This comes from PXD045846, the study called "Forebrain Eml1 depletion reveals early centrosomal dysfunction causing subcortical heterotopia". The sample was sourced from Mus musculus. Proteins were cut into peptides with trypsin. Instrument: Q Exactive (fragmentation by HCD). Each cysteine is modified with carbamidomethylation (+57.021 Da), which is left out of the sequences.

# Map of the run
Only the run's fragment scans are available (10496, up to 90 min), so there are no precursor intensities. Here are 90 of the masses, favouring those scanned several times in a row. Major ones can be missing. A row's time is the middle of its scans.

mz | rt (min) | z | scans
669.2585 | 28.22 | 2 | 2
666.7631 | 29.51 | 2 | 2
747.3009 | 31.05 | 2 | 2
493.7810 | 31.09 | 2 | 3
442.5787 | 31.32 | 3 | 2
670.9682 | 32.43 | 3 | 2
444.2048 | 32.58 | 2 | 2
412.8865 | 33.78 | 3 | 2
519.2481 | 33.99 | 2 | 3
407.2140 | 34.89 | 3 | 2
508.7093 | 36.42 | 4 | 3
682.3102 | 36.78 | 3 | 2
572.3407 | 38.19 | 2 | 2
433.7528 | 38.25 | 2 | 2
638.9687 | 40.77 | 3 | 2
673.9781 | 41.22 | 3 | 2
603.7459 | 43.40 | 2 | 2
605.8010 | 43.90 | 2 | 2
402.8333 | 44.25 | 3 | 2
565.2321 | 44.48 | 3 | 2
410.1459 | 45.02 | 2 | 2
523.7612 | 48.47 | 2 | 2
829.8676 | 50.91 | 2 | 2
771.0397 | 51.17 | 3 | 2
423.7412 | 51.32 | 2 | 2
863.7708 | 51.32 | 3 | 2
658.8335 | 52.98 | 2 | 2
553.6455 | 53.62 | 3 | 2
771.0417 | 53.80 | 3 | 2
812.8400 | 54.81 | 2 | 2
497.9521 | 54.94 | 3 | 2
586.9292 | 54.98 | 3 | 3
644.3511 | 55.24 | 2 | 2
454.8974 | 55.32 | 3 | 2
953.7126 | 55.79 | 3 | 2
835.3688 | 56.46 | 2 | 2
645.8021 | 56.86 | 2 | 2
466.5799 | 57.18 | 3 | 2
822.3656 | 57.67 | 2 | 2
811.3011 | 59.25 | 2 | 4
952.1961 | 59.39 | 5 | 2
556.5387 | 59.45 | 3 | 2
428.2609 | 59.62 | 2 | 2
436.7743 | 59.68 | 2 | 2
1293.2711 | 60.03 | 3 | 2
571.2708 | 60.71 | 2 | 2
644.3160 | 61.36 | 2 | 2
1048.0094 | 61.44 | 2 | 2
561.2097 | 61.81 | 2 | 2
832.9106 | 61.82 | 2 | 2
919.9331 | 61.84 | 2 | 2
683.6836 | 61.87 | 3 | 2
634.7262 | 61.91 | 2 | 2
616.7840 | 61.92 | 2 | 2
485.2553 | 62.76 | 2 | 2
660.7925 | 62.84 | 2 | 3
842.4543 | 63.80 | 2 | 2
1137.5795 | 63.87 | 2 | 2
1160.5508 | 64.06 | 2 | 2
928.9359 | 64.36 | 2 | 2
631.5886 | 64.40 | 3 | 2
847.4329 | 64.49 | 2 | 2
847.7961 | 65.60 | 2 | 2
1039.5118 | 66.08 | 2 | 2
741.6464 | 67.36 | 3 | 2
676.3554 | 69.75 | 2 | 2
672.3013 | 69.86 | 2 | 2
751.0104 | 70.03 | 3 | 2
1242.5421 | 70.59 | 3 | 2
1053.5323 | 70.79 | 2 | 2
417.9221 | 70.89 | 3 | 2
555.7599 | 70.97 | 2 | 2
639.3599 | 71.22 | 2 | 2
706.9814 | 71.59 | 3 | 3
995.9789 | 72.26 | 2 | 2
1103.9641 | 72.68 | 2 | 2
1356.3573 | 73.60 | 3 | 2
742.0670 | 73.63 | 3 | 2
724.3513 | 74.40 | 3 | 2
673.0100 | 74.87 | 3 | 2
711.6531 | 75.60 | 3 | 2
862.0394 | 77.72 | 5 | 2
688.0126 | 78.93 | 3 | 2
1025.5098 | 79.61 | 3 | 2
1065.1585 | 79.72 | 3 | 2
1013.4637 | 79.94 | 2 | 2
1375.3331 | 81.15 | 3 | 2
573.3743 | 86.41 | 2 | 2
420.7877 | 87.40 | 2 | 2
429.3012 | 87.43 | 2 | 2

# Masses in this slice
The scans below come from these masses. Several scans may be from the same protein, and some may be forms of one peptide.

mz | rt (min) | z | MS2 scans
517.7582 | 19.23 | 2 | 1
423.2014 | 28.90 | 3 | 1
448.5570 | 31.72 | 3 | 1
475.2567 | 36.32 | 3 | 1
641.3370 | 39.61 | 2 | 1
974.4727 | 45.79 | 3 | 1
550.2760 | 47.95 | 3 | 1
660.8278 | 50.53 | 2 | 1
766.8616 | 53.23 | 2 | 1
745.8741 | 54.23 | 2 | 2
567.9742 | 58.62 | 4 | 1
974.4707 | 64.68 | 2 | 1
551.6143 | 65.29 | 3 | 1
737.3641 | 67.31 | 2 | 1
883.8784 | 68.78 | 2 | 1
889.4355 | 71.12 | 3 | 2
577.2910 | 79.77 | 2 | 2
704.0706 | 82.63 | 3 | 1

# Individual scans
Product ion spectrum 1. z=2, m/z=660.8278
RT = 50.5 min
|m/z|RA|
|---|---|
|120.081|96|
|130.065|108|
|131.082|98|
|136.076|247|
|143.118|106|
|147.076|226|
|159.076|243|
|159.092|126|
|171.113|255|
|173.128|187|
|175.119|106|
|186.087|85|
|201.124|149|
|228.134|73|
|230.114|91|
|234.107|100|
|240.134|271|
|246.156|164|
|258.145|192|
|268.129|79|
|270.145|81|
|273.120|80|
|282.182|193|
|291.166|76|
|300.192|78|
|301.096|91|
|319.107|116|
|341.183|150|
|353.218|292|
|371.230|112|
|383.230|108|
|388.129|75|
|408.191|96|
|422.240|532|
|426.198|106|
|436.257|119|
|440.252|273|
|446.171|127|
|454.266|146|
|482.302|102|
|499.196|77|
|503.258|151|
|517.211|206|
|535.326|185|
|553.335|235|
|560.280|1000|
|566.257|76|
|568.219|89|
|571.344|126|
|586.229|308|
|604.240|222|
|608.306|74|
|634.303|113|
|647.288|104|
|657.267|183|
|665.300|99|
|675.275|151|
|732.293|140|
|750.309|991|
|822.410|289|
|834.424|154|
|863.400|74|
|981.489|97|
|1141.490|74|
Interpretation: VASISLPTSCASAG
Estimated probability: 99%
Other contenders: none
Fragment matches: 143.118 [a2], 147.076 [y2], 171.113 [b2], 230.114 [internal ASA], 234.107 [y3], 240.134 [b3-H2O], 258.145 [b3], 301.096 [internal SCA-H2O], 319.107 [internal SCA], 353.218 [b4-H2O], 371.230 [b4], 440.252 [b5-H2O], 446.171 [internal PTSC], 517.211 [internal PTSCA], 553.335 [b6-H2O], 571.344 [b6], 604.240 [internal PTSCAS], 732.293 [y8-H2O], 750.309 [y8], 863.400 [y9]

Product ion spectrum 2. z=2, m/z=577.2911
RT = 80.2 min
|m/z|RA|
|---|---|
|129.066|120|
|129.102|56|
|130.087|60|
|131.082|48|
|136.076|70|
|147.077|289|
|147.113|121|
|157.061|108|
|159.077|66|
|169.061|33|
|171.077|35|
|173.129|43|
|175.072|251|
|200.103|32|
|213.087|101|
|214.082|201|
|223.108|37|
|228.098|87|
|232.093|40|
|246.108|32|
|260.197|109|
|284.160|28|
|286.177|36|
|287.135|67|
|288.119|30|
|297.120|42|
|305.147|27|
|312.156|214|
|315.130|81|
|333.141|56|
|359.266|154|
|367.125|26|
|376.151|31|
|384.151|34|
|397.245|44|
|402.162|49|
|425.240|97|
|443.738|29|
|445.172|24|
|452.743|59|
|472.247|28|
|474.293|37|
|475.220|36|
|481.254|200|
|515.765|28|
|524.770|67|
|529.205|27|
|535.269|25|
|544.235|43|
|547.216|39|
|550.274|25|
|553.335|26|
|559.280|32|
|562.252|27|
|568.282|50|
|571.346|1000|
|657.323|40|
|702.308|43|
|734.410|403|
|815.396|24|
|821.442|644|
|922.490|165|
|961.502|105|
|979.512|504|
Interpretation: SSGTSYPDVLK
Estimated probability: 99%
Other contenders: none
Fragment matches: 129.102 [y1-H2O], 130.087 [y1-NH3], 131.082 [internal GT-CO], 136.076 [immonium Y], 147.077 [a2], 147.113 [y1], 157.061 [b2-H2O], 159.077 [internal GT], 175.072 [b2], 213.087 [internal PD], 214.082 [b3-H2O], 228.098 [internal SGT-H2O], 232.093 [b3], 246.108 [internal SGT], 260.197 [y2], 286.177 [y5 2+], 305.147 [a4], 312.156 [internal PDV], 315.130 [b4-H2O], 333.141 [b4], 359.266 [y3], 376.151 [internal YPD], 402.162 [b5-H2O], 425.240 [internal PDVL], 452.743 [y8-H2O 2+], 474.293 [y4], 475.220 [internal YPDV], 481.254 [y9-H2O 2+], 524.770 [y10-H2O 2+], 553.335 [y5-H2O], 568.282 [prec-H2O 2+], 571.346 [y5], 734.410 [y6], 821.442 [y7], 922.490 [y8], 961.502 [y9-H2O], 979.512 [y9]

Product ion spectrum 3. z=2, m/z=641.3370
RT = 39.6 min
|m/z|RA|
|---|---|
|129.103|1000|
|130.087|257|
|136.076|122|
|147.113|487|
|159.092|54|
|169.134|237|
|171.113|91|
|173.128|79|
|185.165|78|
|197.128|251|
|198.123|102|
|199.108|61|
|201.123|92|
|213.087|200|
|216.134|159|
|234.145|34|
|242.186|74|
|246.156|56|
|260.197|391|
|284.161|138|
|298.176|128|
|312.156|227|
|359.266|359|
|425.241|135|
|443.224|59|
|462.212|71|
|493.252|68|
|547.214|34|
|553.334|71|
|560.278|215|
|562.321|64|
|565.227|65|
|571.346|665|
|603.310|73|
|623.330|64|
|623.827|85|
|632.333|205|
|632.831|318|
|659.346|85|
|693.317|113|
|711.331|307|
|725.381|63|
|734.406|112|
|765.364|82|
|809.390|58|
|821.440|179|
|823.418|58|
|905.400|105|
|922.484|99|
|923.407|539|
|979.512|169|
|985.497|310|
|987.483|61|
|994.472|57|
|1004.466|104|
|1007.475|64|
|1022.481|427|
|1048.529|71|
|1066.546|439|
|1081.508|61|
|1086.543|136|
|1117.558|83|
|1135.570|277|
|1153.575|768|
Against scan 2, the neutral mass is about 128.09 Da heavier. Shared peaks include that scan's y1, y2, y3, y5, y6, y7, y8 and y9.
Interpretation: KSSGTSYPDVLK
Estimated probability: 99%
Other contenders: none
Fragment matches: 129.103 [y1-H2O], 130.087 [y1-NH3], 136.076 [immonium Y], 147.113 [y1], 198.123 [b2-H2O], 199.108 [b2-NH3], 213.087 [internal PD], 216.134 [b2], 242.186 [y2-H2O], 260.197 [y2], 312.156 [internal PDV], 359.266 [y3], 425.241 [internal PDVL], 443.224 [b5-H2O], 462.212 [b9 2+], 553.334 [y5-H2O], 571.346 [y5], 632.333 [prec-H2O 2+], 632.831 [prec-NH3 2+], 693.317 [b7-H2O], 711.331 [b7], 734.406 [y6], 821.440 [y7], 905.400 [b9-H2O], 922.484 [y8], 923.407 [b9], 979.512 [y9], 1004.466 [b10-H2O], 1022.481 [b10], 1048.529 [y10-H2O], 1066.546 [y10], 1117.558 [b11-H2O], 1135.570 [b11], 1153.575 [y11]

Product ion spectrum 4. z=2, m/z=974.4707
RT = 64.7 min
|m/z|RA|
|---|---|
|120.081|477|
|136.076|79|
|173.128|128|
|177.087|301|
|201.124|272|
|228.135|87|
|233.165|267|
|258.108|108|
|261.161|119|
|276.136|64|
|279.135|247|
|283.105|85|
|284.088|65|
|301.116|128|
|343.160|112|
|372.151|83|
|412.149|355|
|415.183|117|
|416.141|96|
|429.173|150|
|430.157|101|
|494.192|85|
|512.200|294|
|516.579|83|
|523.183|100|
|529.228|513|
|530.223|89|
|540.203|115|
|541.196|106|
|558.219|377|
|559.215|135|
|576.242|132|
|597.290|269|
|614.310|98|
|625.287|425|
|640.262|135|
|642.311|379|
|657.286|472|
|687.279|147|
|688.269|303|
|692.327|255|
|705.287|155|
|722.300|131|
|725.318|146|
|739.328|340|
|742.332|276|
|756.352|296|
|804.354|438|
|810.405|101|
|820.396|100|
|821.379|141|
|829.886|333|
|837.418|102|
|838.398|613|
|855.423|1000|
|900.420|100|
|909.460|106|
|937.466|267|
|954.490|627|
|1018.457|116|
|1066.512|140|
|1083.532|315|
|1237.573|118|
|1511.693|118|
Interpretation: LGEDNINVVEGNEQFISA
Estimated probability: 99%
Other contenders: none
Fragment matches: 120.081 [immonium F], 173.128 [internal IS-CO], 177.087 [y2], 201.124 [internal IS], 228.135 [internal NI], 233.165 [internal FI-CO], 258.108 [internal EQ], 261.161 [internal FI], 276.136 [internal QF], 283.105 [internal EGN-H2O], 301.116 [internal EGN], 343.160 [internal DNI], 372.151 [internal NEQ], 415.183 [b4], 416.141 [internal GEDN], 429.173 [internal GNEQ], 430.157 [internal EGNE], 512.200 [b5-NH3], 529.228 [b5], 625.287 [b6-NH3], 642.311 [b6], 739.328 [b7-NH3], 756.352 [b7], 837.418 [b8-H2O], 838.398 [b8-NH3], 855.423 [b8], 937.466 [b9-NH3], 954.490 [b9], 1066.512 [b10-NH3], 1083.532 [b10], 1237.573 [b12-NH3], 1511.693 [b14]

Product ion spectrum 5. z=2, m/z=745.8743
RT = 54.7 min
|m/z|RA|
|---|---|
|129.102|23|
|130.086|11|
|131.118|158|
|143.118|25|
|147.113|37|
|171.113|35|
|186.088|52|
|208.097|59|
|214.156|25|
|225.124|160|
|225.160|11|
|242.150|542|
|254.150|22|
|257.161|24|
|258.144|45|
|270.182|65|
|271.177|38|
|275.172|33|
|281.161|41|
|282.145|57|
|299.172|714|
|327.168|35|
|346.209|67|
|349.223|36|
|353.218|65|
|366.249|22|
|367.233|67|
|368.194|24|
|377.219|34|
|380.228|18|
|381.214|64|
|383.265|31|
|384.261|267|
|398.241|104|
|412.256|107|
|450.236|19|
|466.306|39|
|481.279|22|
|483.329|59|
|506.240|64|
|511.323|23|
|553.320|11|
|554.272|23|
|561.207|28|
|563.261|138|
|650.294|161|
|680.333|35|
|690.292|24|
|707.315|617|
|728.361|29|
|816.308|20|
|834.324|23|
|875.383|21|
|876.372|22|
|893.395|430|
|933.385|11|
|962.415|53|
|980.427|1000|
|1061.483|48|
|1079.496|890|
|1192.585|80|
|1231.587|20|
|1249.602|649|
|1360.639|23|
Interpretation: LQGIVSWGSGCAQK
Estimated probability: 99%
Other contenders: none
Fragment matches: 129.102 [y1-H2O], 130.086 [y1-NH3], 143.118 [internal GI-CO], 147.113 [y1], 171.113 [internal GI], 186.088 [internal QG], 214.156 [a2], 225.124 [b2-NH3], 242.150 [b2], 257.161 [y2-H2O], 258.144 [y2-NH3], 270.182 [internal GIV], 271.177 [a3], 275.172 [y2], 281.161 [b3-H2O], 282.145 [b3-NH3], 299.172 [b3], 346.209 [y3], 384.261 [a4], 398.241 [internal QGIV], 412.256 [b4], 483.329 [a5], 506.240 [y4], 511.323 [b5], 563.261 [y5], 650.294 [y6], 680.333 [y13-H2O 2+], 690.292 [y7-NH3], 707.315 [y7], 875.383 [y8-H2O], 876.372 [y8-NH3], 893.395 [y8], 962.415 [y9-H2O], 980.427 [y9], 1061.483 [y10-H2O], 1079.496 [y10], 1192.585 [y11], 1231.587 [y12-H2O], 1249.602 [y12], 1360.639 [y13-NH3]

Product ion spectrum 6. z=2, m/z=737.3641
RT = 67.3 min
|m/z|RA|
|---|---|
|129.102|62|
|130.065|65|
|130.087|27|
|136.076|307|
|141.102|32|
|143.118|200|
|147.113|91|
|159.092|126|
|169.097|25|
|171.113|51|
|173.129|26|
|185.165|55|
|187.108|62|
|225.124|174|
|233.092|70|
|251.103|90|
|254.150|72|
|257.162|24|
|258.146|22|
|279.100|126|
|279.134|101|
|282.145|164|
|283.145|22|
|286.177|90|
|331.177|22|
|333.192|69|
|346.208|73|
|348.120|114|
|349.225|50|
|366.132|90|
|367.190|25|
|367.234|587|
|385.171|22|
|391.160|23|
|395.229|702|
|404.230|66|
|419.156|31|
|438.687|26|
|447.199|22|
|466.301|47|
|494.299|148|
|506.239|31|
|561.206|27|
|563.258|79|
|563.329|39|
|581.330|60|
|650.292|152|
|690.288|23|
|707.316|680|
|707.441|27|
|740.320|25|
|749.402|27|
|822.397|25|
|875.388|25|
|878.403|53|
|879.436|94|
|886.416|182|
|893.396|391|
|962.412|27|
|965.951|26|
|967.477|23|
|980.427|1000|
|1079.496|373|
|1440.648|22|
Against scan 5, the neutral mass is about 17.02 Da lighter. The peaks in common include scan 5's y3, y4, y5, y6, y7, y8, y9 and y10. Shifted by that mass: scan 5's b2 to 225.124, b3 to 282.145, b4 to 395.229, b5 to 494.299.
Interpretation: LQ[-17.0265]GIVSWGSGCAQK
Estimated probability: 70%
Other contenders: none
Fragment matches: 129.102 [y1-H2O], 130.087 [y1-NH3], 143.118 [internal GI-CO], 147.113 [y1], 159.092 [immonium W], 169.097 [internal VS-H2O], 171.113 [internal GI], 187.108 [internal VS], 225.124 [b2], 254.150 [a3], 257.162 [y2-H2O], 258.146 [y2-NH3], 282.145 [b3], 346.208 [y3], 367.234 [a4], 395.229 [b4], 438.687 [y8-NH3 2+], 447.199 [y8 2+], 466.301 [a5], 494.299 [b5], 506.239 [y4], 563.258 [y5], 581.330 [b6], 650.292 [y6], 690.288 [y7-NH3], 707.316 [y7], 749.402 [b7-H2O], 875.388 [y8-H2O], 893.396 [y8], 962.412 [y9-H2O], 980.427 [y9], 1079.496 [y10]

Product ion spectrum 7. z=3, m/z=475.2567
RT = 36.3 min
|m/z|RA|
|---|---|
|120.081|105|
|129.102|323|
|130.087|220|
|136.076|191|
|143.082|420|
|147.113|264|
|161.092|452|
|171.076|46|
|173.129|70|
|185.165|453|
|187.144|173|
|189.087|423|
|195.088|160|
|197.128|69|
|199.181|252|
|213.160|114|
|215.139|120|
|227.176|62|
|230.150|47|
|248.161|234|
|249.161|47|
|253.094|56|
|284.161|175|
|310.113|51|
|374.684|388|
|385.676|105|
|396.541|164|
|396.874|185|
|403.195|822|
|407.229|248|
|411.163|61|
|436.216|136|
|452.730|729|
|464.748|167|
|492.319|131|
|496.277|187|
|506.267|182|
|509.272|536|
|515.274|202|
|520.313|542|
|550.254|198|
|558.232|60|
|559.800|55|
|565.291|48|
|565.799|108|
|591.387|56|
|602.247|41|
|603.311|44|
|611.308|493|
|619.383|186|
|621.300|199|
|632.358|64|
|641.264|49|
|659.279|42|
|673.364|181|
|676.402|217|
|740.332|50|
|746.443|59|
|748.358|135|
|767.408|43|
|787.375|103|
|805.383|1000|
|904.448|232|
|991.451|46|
Interpretation: DFVLQDSVIIM[+15.9949]K
Estimated probability: 35%
Other contenders: none
Fragment matches: 120.081 [immonium F], 129.102 [y1-H2O], 130.087 [y1-NH3], 147.113 [y1], 230.150 [y2-CH4SO], 407.229 [y3], 520.313 [y4], 603.311 [b5], 619.383 [y5], 787.375 [b7-H2O], 805.383 [b7], 904.448 [b8]

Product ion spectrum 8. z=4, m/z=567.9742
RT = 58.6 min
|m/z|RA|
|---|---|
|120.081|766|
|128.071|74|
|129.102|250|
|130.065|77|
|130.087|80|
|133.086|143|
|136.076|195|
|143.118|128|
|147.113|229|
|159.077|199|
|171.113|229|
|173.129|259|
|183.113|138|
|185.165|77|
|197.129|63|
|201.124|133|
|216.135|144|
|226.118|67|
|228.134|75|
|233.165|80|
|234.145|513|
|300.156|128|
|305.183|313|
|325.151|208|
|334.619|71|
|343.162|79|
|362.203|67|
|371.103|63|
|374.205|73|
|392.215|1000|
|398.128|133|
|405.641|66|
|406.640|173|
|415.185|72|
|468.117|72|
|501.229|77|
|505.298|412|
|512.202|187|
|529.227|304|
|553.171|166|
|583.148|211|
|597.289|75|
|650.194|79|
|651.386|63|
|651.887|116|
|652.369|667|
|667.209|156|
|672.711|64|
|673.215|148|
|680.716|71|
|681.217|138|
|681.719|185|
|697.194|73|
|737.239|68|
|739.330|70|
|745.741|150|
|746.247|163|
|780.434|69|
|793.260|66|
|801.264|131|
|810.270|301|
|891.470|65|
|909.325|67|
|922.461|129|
Interpretation: not identified

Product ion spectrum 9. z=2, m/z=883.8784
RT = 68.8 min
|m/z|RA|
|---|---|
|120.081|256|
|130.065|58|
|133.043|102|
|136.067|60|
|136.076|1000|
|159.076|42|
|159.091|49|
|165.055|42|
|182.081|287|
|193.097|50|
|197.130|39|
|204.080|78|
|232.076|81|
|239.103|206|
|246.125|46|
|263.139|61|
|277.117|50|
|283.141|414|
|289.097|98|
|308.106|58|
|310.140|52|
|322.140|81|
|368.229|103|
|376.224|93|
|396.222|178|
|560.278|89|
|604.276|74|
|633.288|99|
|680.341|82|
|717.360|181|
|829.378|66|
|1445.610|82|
Interpretation: SAYPGQITSNMFCAGY
Estimated probability: 90%
Other contenders: none
Fragment matches: 120.081 [immonium F], 133.043 [immonium C(cam)], 136.076 [immonium Y], 159.076 [b2], 182.081 [y1], 204.080 [internal CA-CO], 232.076 [internal CA], 239.103 [y2], 283.141 [internal PGQ], 289.097 [internal CAG], 308.106 [internal FC], 310.140 [y3], 322.140 [b3], 396.222 [internal PGQI], 604.276 [b6], 717.360 [b7], 1445.610 [y13]

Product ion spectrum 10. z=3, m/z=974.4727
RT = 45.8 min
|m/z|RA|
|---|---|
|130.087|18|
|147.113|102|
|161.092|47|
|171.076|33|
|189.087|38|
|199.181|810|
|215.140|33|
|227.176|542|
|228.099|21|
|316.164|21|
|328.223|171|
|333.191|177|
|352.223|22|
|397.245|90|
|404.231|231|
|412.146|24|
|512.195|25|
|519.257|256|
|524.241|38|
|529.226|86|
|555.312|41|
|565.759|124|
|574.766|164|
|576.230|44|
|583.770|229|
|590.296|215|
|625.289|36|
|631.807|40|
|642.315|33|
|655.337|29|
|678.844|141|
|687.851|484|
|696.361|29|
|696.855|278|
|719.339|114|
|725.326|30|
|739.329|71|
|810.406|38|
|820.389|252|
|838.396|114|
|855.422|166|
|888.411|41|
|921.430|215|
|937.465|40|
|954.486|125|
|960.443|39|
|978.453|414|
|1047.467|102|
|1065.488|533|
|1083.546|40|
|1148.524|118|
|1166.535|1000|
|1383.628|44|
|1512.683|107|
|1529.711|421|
Interpretation: unknown

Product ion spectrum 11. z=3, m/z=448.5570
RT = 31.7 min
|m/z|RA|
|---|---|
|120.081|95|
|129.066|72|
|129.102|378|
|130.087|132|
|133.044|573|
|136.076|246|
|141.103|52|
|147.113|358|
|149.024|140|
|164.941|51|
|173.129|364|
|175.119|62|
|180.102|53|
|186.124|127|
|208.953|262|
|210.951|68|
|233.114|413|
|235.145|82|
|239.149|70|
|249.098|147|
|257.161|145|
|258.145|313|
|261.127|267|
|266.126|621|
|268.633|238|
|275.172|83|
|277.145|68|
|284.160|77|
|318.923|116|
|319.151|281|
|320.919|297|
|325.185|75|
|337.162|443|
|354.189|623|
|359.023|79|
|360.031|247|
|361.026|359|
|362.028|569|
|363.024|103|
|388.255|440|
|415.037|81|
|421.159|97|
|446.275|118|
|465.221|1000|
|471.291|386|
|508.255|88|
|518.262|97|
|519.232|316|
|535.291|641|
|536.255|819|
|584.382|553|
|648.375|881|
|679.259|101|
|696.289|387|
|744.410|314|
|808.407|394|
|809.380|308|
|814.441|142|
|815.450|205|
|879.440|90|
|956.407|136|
Interpretation: HQAQACLM[+15.9949]LQK
Estimated probability: 99%
Other contenders: none
Fragment matches: 129.102 [y1-H2O], 130.087 [y1-NH3], 133.044 [immonium C(cam)], 147.113 [y1], 233.114 [b4 2+], 249.098 [b2-NH3], 257.161 [y2-H2O], 258.145 [y2-NH3], 261.127 [internal LM[+15.9949]], 266.126 [b2], 268.633 [b5 2+], 275.172 [y2], 319.151 [b3-H2O], 337.162 [b3], 388.255 [y3], 421.159 [internal CLM[+15.9949]], 465.221 [b4], 471.291 [y4-CH4SO], 518.262 [y4-NH3], 519.232 [b5-NH3], 535.291 [y4], 536.255 [b5], 584.382 [y5-CH4SO], 648.375 [y5], 679.259 [b6-NH3], 696.289 [b6], 744.410 [y6-CH4SO], 808.407 [y6], 809.380 [b7], 815.450 [y7-CH4SO], 879.440 [y7], 956.407 [b8]

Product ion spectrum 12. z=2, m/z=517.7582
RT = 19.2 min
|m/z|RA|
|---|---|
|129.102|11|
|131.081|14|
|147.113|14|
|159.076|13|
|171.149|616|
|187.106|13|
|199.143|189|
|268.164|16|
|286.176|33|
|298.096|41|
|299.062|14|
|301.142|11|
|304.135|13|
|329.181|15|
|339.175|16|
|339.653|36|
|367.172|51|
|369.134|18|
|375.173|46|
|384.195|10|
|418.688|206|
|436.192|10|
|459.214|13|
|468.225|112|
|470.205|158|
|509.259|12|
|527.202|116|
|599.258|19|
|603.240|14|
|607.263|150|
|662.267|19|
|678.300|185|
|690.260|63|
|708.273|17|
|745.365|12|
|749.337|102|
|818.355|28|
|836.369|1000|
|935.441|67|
Interpretation: VVSAAHCYK
Estimated probability: 99%
Other contenders: none
Fragment matches: 129.102 [y1-H2O], 131.081 [internal SA-CO], 147.113 [y1], 159.076 [internal SA], 171.149 [a2], 187.106 [internal VS], 199.143 [b2], 268.164 [b3-H2O], 286.176 [b3], 298.096 [internal HC], 304.135 [y4 2+], 329.181 [internal VSAA], 339.653 [y5 2+], 367.172 [internal SAAH], 369.134 [internal AHC], 375.173 [y6 2+], 418.688 [y7 2+], 459.214 [y8-H2O 2+], 468.225 [y8 2+], 470.205 [y3], 607.263 [y4], 678.300 [y5], 749.337 [y6], 818.355 [y7-H2O], 836.369 [y7], 935.441 [y8]

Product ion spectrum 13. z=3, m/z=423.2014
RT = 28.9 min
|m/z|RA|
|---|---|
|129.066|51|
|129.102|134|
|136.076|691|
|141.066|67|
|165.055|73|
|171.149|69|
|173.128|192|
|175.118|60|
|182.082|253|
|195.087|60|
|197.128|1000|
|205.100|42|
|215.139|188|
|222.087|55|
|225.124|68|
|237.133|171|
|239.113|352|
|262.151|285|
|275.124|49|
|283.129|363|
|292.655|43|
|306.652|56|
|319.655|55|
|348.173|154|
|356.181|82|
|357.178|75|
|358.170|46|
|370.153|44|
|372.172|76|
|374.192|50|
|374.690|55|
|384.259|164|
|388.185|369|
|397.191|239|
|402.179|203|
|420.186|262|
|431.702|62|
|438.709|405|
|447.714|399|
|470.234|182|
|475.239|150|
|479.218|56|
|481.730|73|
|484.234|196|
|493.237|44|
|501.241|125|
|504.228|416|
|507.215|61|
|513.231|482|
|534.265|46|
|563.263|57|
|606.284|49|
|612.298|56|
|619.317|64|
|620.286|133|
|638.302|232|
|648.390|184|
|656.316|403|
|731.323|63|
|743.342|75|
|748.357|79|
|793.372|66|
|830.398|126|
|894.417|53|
Interpretation: ELMTHHVHTY
Estimated probability: 99%
Other contenders: none
Fragment matches: 136.076 [immonium Y], 182.082 [y1], 215.139 [a2], 225.124 [b2-H2O], 237.133 [internal HV], 239.113 [internal TH], 275.124 [internal HH], 283.129 [y2], 319.655 [y5-H2O 2+], 370.153 [internal MTH], 374.192 [internal HHV], 388.185 [y6-H2O 2+], 397.191 [y6 2+], 402.179 [y3-H2O], 420.186 [y3], 438.709 [y7-H2O 2+], 447.714 [y7 2+], 475.239 [internal THHV], 484.234 [b8-H2O 2+], 493.237 [b8 2+], 501.241 [y4-H2O], 504.228 [y8-H2O 2+], 507.215 [internal MTHH], 513.231 [y8 2+], 638.302 [y5-H2O], 656.316 [y5], 731.323 [b6-H2O], 793.372 [y6], 830.398 [b7-H2O], 894.417 [y7]

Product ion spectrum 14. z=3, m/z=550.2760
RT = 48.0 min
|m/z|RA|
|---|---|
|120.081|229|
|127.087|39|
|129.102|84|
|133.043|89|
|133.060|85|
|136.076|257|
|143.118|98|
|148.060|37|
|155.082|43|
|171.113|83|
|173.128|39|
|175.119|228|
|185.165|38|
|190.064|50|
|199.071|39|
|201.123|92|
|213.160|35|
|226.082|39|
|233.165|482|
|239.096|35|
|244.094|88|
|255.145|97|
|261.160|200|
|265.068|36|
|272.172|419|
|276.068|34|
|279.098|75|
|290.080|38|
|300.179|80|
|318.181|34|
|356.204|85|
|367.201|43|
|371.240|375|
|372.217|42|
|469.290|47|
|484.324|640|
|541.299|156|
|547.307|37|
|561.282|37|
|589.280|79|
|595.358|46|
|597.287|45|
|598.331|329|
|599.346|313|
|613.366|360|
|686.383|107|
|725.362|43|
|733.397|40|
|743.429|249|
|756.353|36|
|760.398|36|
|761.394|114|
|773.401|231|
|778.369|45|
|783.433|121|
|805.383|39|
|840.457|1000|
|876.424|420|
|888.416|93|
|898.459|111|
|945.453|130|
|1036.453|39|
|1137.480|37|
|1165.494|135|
Interpretation: AQRIEYDCELVPR
Estimated probability: 99%
Other contenders: none
Fragment matches: 133.043 [immonium C(cam)], 136.076 [immonium Y], 175.119 [y1], 185.165 [internal LV-CO], 213.160 [internal LV], 255.145 [y2-NH3], 272.172 [y2], 276.068 [internal DC], 279.098 [internal YD], 290.080 [internal CE], 356.204 [b3], 371.240 [y3], 469.290 [b4], 484.324 [y4], 595.358 [y5-H2O], 598.331 [b5], 613.366 [y5], 725.362 [y11 2+], 733.397 [a6], 761.394 [b6], 773.401 [y6], 876.424 [b7], 1036.453 [b8], 1165.494 [b9]

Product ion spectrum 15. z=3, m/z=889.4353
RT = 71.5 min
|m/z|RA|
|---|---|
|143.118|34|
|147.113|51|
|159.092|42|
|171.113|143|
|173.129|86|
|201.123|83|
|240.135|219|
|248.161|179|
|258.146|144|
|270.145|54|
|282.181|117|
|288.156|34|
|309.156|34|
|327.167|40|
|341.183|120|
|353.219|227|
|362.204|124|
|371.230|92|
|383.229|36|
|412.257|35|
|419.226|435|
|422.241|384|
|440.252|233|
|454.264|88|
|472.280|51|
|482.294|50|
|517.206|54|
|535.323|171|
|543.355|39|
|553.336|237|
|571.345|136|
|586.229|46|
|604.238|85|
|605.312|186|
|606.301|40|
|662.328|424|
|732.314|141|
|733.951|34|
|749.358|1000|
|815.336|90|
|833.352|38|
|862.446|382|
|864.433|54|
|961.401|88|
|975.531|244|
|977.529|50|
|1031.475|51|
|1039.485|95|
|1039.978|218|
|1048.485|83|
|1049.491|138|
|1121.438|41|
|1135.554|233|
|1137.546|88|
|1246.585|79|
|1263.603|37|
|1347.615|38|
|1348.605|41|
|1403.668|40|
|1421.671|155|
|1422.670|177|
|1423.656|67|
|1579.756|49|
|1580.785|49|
Compared with scan 1, the neutral mass is about 1345.64 Da heavier. The peaks in common include that scan's b2, b3, b4 and b6. Shifted by that mass: scan 1's y3 to 1579.756 (y15 here).
Interpretation: VASISLPTSCASAGTQCLISGWGNTK
Estimated probability: 99%
Other contenders: none
Fragment matches: 143.118 [a2], 147.113 [y1], 159.092 [immonium W], 171.113 [b2], 173.129 [internal SI-CO], 201.123 [internal SI], 240.135 [b3-H2O], 248.161 [y2], 258.146 [b3], 270.145 [internal SIS-H2O], 288.156 [internal SIS], 353.219 [b4-H2O], 362.204 [y3], 371.230 [b4], 419.226 [y4], 440.252 [b5-H2O], 517.206 [internal PTSCA], 543.355 [a6], 553.336 [b6-H2O], 571.345 [b6], 604.238 [internal PTSCAS], 605.312 [y5], 662.328 [y6], 749.358 [y7], 862.446 [y8], 975.531 [y9], 1039.485 [y20-H2O 2+], 1039.978 [y20-NH3 2+], 1048.485 [y20 2+], 1135.554 [y10], 1246.585 [y11-NH3], 1263.603 [y11], 1421.671 [y13], 1422.670 [y13 M+1], 1579.756 [y15]

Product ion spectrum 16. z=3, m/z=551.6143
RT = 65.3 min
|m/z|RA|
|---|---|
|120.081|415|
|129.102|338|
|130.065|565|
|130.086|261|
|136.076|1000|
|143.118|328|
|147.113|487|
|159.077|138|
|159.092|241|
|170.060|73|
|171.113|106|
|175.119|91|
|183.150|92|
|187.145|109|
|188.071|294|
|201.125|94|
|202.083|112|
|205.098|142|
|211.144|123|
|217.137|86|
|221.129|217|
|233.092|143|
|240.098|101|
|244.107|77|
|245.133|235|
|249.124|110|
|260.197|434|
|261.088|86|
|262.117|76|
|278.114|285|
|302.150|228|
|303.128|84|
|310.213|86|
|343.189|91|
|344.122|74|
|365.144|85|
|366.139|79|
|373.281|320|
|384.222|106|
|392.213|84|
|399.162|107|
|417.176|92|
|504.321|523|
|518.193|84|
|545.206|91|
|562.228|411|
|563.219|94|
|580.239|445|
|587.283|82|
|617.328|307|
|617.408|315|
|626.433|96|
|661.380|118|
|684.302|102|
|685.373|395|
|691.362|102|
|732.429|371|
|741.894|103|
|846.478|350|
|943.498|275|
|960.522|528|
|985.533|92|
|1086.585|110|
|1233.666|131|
Interpretation: YNSNTLNNDIMLIK
Estimated probability: 99%
Other contenders: none
Fragment matches: 129.102 [y1-H2O], 130.086 [y1-NH3], 136.076 [immonium Y], 147.113 [y1], 187.145 [y3 2+], 202.083 [internal NS], 217.137 [internal IM-CO], 245.133 [internal IM], 260.197 [y2], 261.088 [b2-NH3], 278.114 [b2], 303.128 [internal SNT], 344.122 [internal NND], 365.144 [b3], 373.281 [y3], 417.176 [internal NSNT], 504.321 [y4], 562.228 [b5-H2O], 563.219 [b5-NH3], 580.239 [b5], 617.408 [y5], 732.429 [y6], 846.478 [y7], 943.498 [y8-NH3], 960.522 [y8]

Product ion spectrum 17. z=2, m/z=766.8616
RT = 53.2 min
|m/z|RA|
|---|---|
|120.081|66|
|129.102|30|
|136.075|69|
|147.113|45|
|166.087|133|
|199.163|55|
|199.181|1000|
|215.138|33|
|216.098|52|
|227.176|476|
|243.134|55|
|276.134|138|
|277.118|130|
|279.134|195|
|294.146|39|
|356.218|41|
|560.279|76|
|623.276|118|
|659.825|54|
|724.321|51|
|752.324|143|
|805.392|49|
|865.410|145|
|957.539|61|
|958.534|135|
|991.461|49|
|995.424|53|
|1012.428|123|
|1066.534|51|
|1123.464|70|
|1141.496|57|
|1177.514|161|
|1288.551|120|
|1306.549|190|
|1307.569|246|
Interpretation: LLEGEDAHLSSSQF
Estimated probability: 99%
Other contenders: none
Fragment matches: 120.081 [immonium F], 166.087 [y1], 199.181 [a2], 215.138 [internal LE-CO], 216.098 [internal SQ], 227.176 [b2], 243.134 [internal LE], 276.134 [y2-H2O], 277.118 [y2-NH3], 294.146 [y2], 356.218 [b3], 805.392 [y7], 865.410 [b8], 991.461 [y9], 1177.514 [y11], 1288.551 [y12-H2O], 1306.549 [y12]

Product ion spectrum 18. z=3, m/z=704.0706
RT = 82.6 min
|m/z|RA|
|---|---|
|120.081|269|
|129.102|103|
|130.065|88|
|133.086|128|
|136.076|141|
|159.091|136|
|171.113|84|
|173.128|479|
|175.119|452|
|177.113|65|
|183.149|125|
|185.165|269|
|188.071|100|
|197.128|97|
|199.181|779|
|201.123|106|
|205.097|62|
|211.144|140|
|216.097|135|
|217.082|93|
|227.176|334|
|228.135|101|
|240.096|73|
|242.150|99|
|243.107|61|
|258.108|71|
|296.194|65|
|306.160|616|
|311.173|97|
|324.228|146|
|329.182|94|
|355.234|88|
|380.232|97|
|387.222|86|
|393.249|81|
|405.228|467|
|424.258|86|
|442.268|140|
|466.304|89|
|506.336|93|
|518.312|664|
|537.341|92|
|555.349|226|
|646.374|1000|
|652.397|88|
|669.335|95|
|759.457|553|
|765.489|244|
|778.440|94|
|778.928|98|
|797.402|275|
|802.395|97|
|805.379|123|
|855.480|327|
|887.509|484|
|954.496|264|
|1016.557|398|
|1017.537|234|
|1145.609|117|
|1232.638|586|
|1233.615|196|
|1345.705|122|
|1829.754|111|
Interpretation: LLGASLPLLSEEQLQLVMR
Estimated probability: 99%
Other contenders: none
Fragment matches: 171.113 [internal LG], 173.128 [internal SL-CO], 175.119 [y1], 183.149 [internal LP-CO], 199.181 [a2], 201.123 [internal SL], 211.144 [internal LP], 216.097 [internal GAS], 217.082 [internal SE], 227.176 [b2], 242.150 [internal QL], 258.108 [internal EQ], 306.160 [y2], 324.228 [internal LPL], 329.182 [internal LGAS], 355.234 [b4], 380.232 [y6 2+], 405.228 [y3], 424.258 [b5-H2O], 442.268 [b5], 518.312 [y4], 537.341 [b6-H2O], 555.349 [b6], 646.374 [y5], 652.397 [b7], 759.457 [y6], 765.489 [b8], 778.440 [y13 2+], 887.509 [y7], 1016.557 [y8], 1145.609 [y9], 1232.638 [y10], 1345.705 [y11]

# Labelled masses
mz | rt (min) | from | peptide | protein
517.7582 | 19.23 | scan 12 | VVSAAHCYK | PRSS1 of Bos taurus (or a close relative), a contaminant
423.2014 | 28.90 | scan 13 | ELMTHHVHTY | Ddx18
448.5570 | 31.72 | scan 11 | HQAQACLM[+15.9949]LQK | Mybbp1a
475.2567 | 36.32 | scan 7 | DFVLQDSVIIM[+15.9949]K (only a guess) | Adgrv1, if the peptide is right
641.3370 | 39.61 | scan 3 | KSSGTSYPDVLK | PRSS1 of Bos taurus, a contaminant
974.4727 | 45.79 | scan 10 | unknown | -
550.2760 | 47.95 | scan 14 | AQRIEYDCELVPR | Rcc2
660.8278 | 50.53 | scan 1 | VASISLPTSCASAG | PRSS1 of Bos taurus, a contaminant
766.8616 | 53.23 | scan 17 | LLEGEDAHLSSSQF | KRT14 of Homo sapiens (or a close relative), a contaminant
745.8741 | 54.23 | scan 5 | LQGIVSWGSGCAQK | PRSS1 of Bos taurus, a contaminant
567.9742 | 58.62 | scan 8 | unknown | -
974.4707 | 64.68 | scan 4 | LGEDNINVVEGNEQFISA | PRSS1 of Bos taurus, a contaminant
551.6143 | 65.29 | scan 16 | YNSNTLNNDIMLIK | PRSS1 of Bos taurus, a contaminant
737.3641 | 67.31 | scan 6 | LQ[-17.0265]GIVSWGSGCAQK (uncertain) | PRSS1 of Bos taurus, a contaminant, if the peptide is right
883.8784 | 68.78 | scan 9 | SAYPGQITSNMFCAGY | PRSS1 of Bos taurus, a contaminant
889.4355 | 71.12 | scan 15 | VASISLPTSCASAGTQCLISGWGNTK | PRSS1 of Bos taurus, a contaminant
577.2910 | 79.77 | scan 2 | SSGTSYPDVLK | PRSS1 of Bos taurus, a contaminant
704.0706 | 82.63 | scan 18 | LLGASLPLLSEEQLQLVMR | Mybbp1a

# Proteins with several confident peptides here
- Scans 1, 2, 3, 4, 5, 9, 12, 15 and 16: 9 peptides of Serine protease 1 (PRSS1, P00760, Bos taurus), a common contaminant. These scans cover residues 58-66, 73-90, 99-112, 123-159, 173-188 and 210-223 of its 246 residues. 1 of the peptides could also come from a close relative. Scan 6 may belong here too.
- Scans 11 and 18: 2 peptides of Myb-binding protein 1A (Mybbp1a, Q7TPV4). These scans cover residues 306-324 and 1023-1033 of its 1344 residues.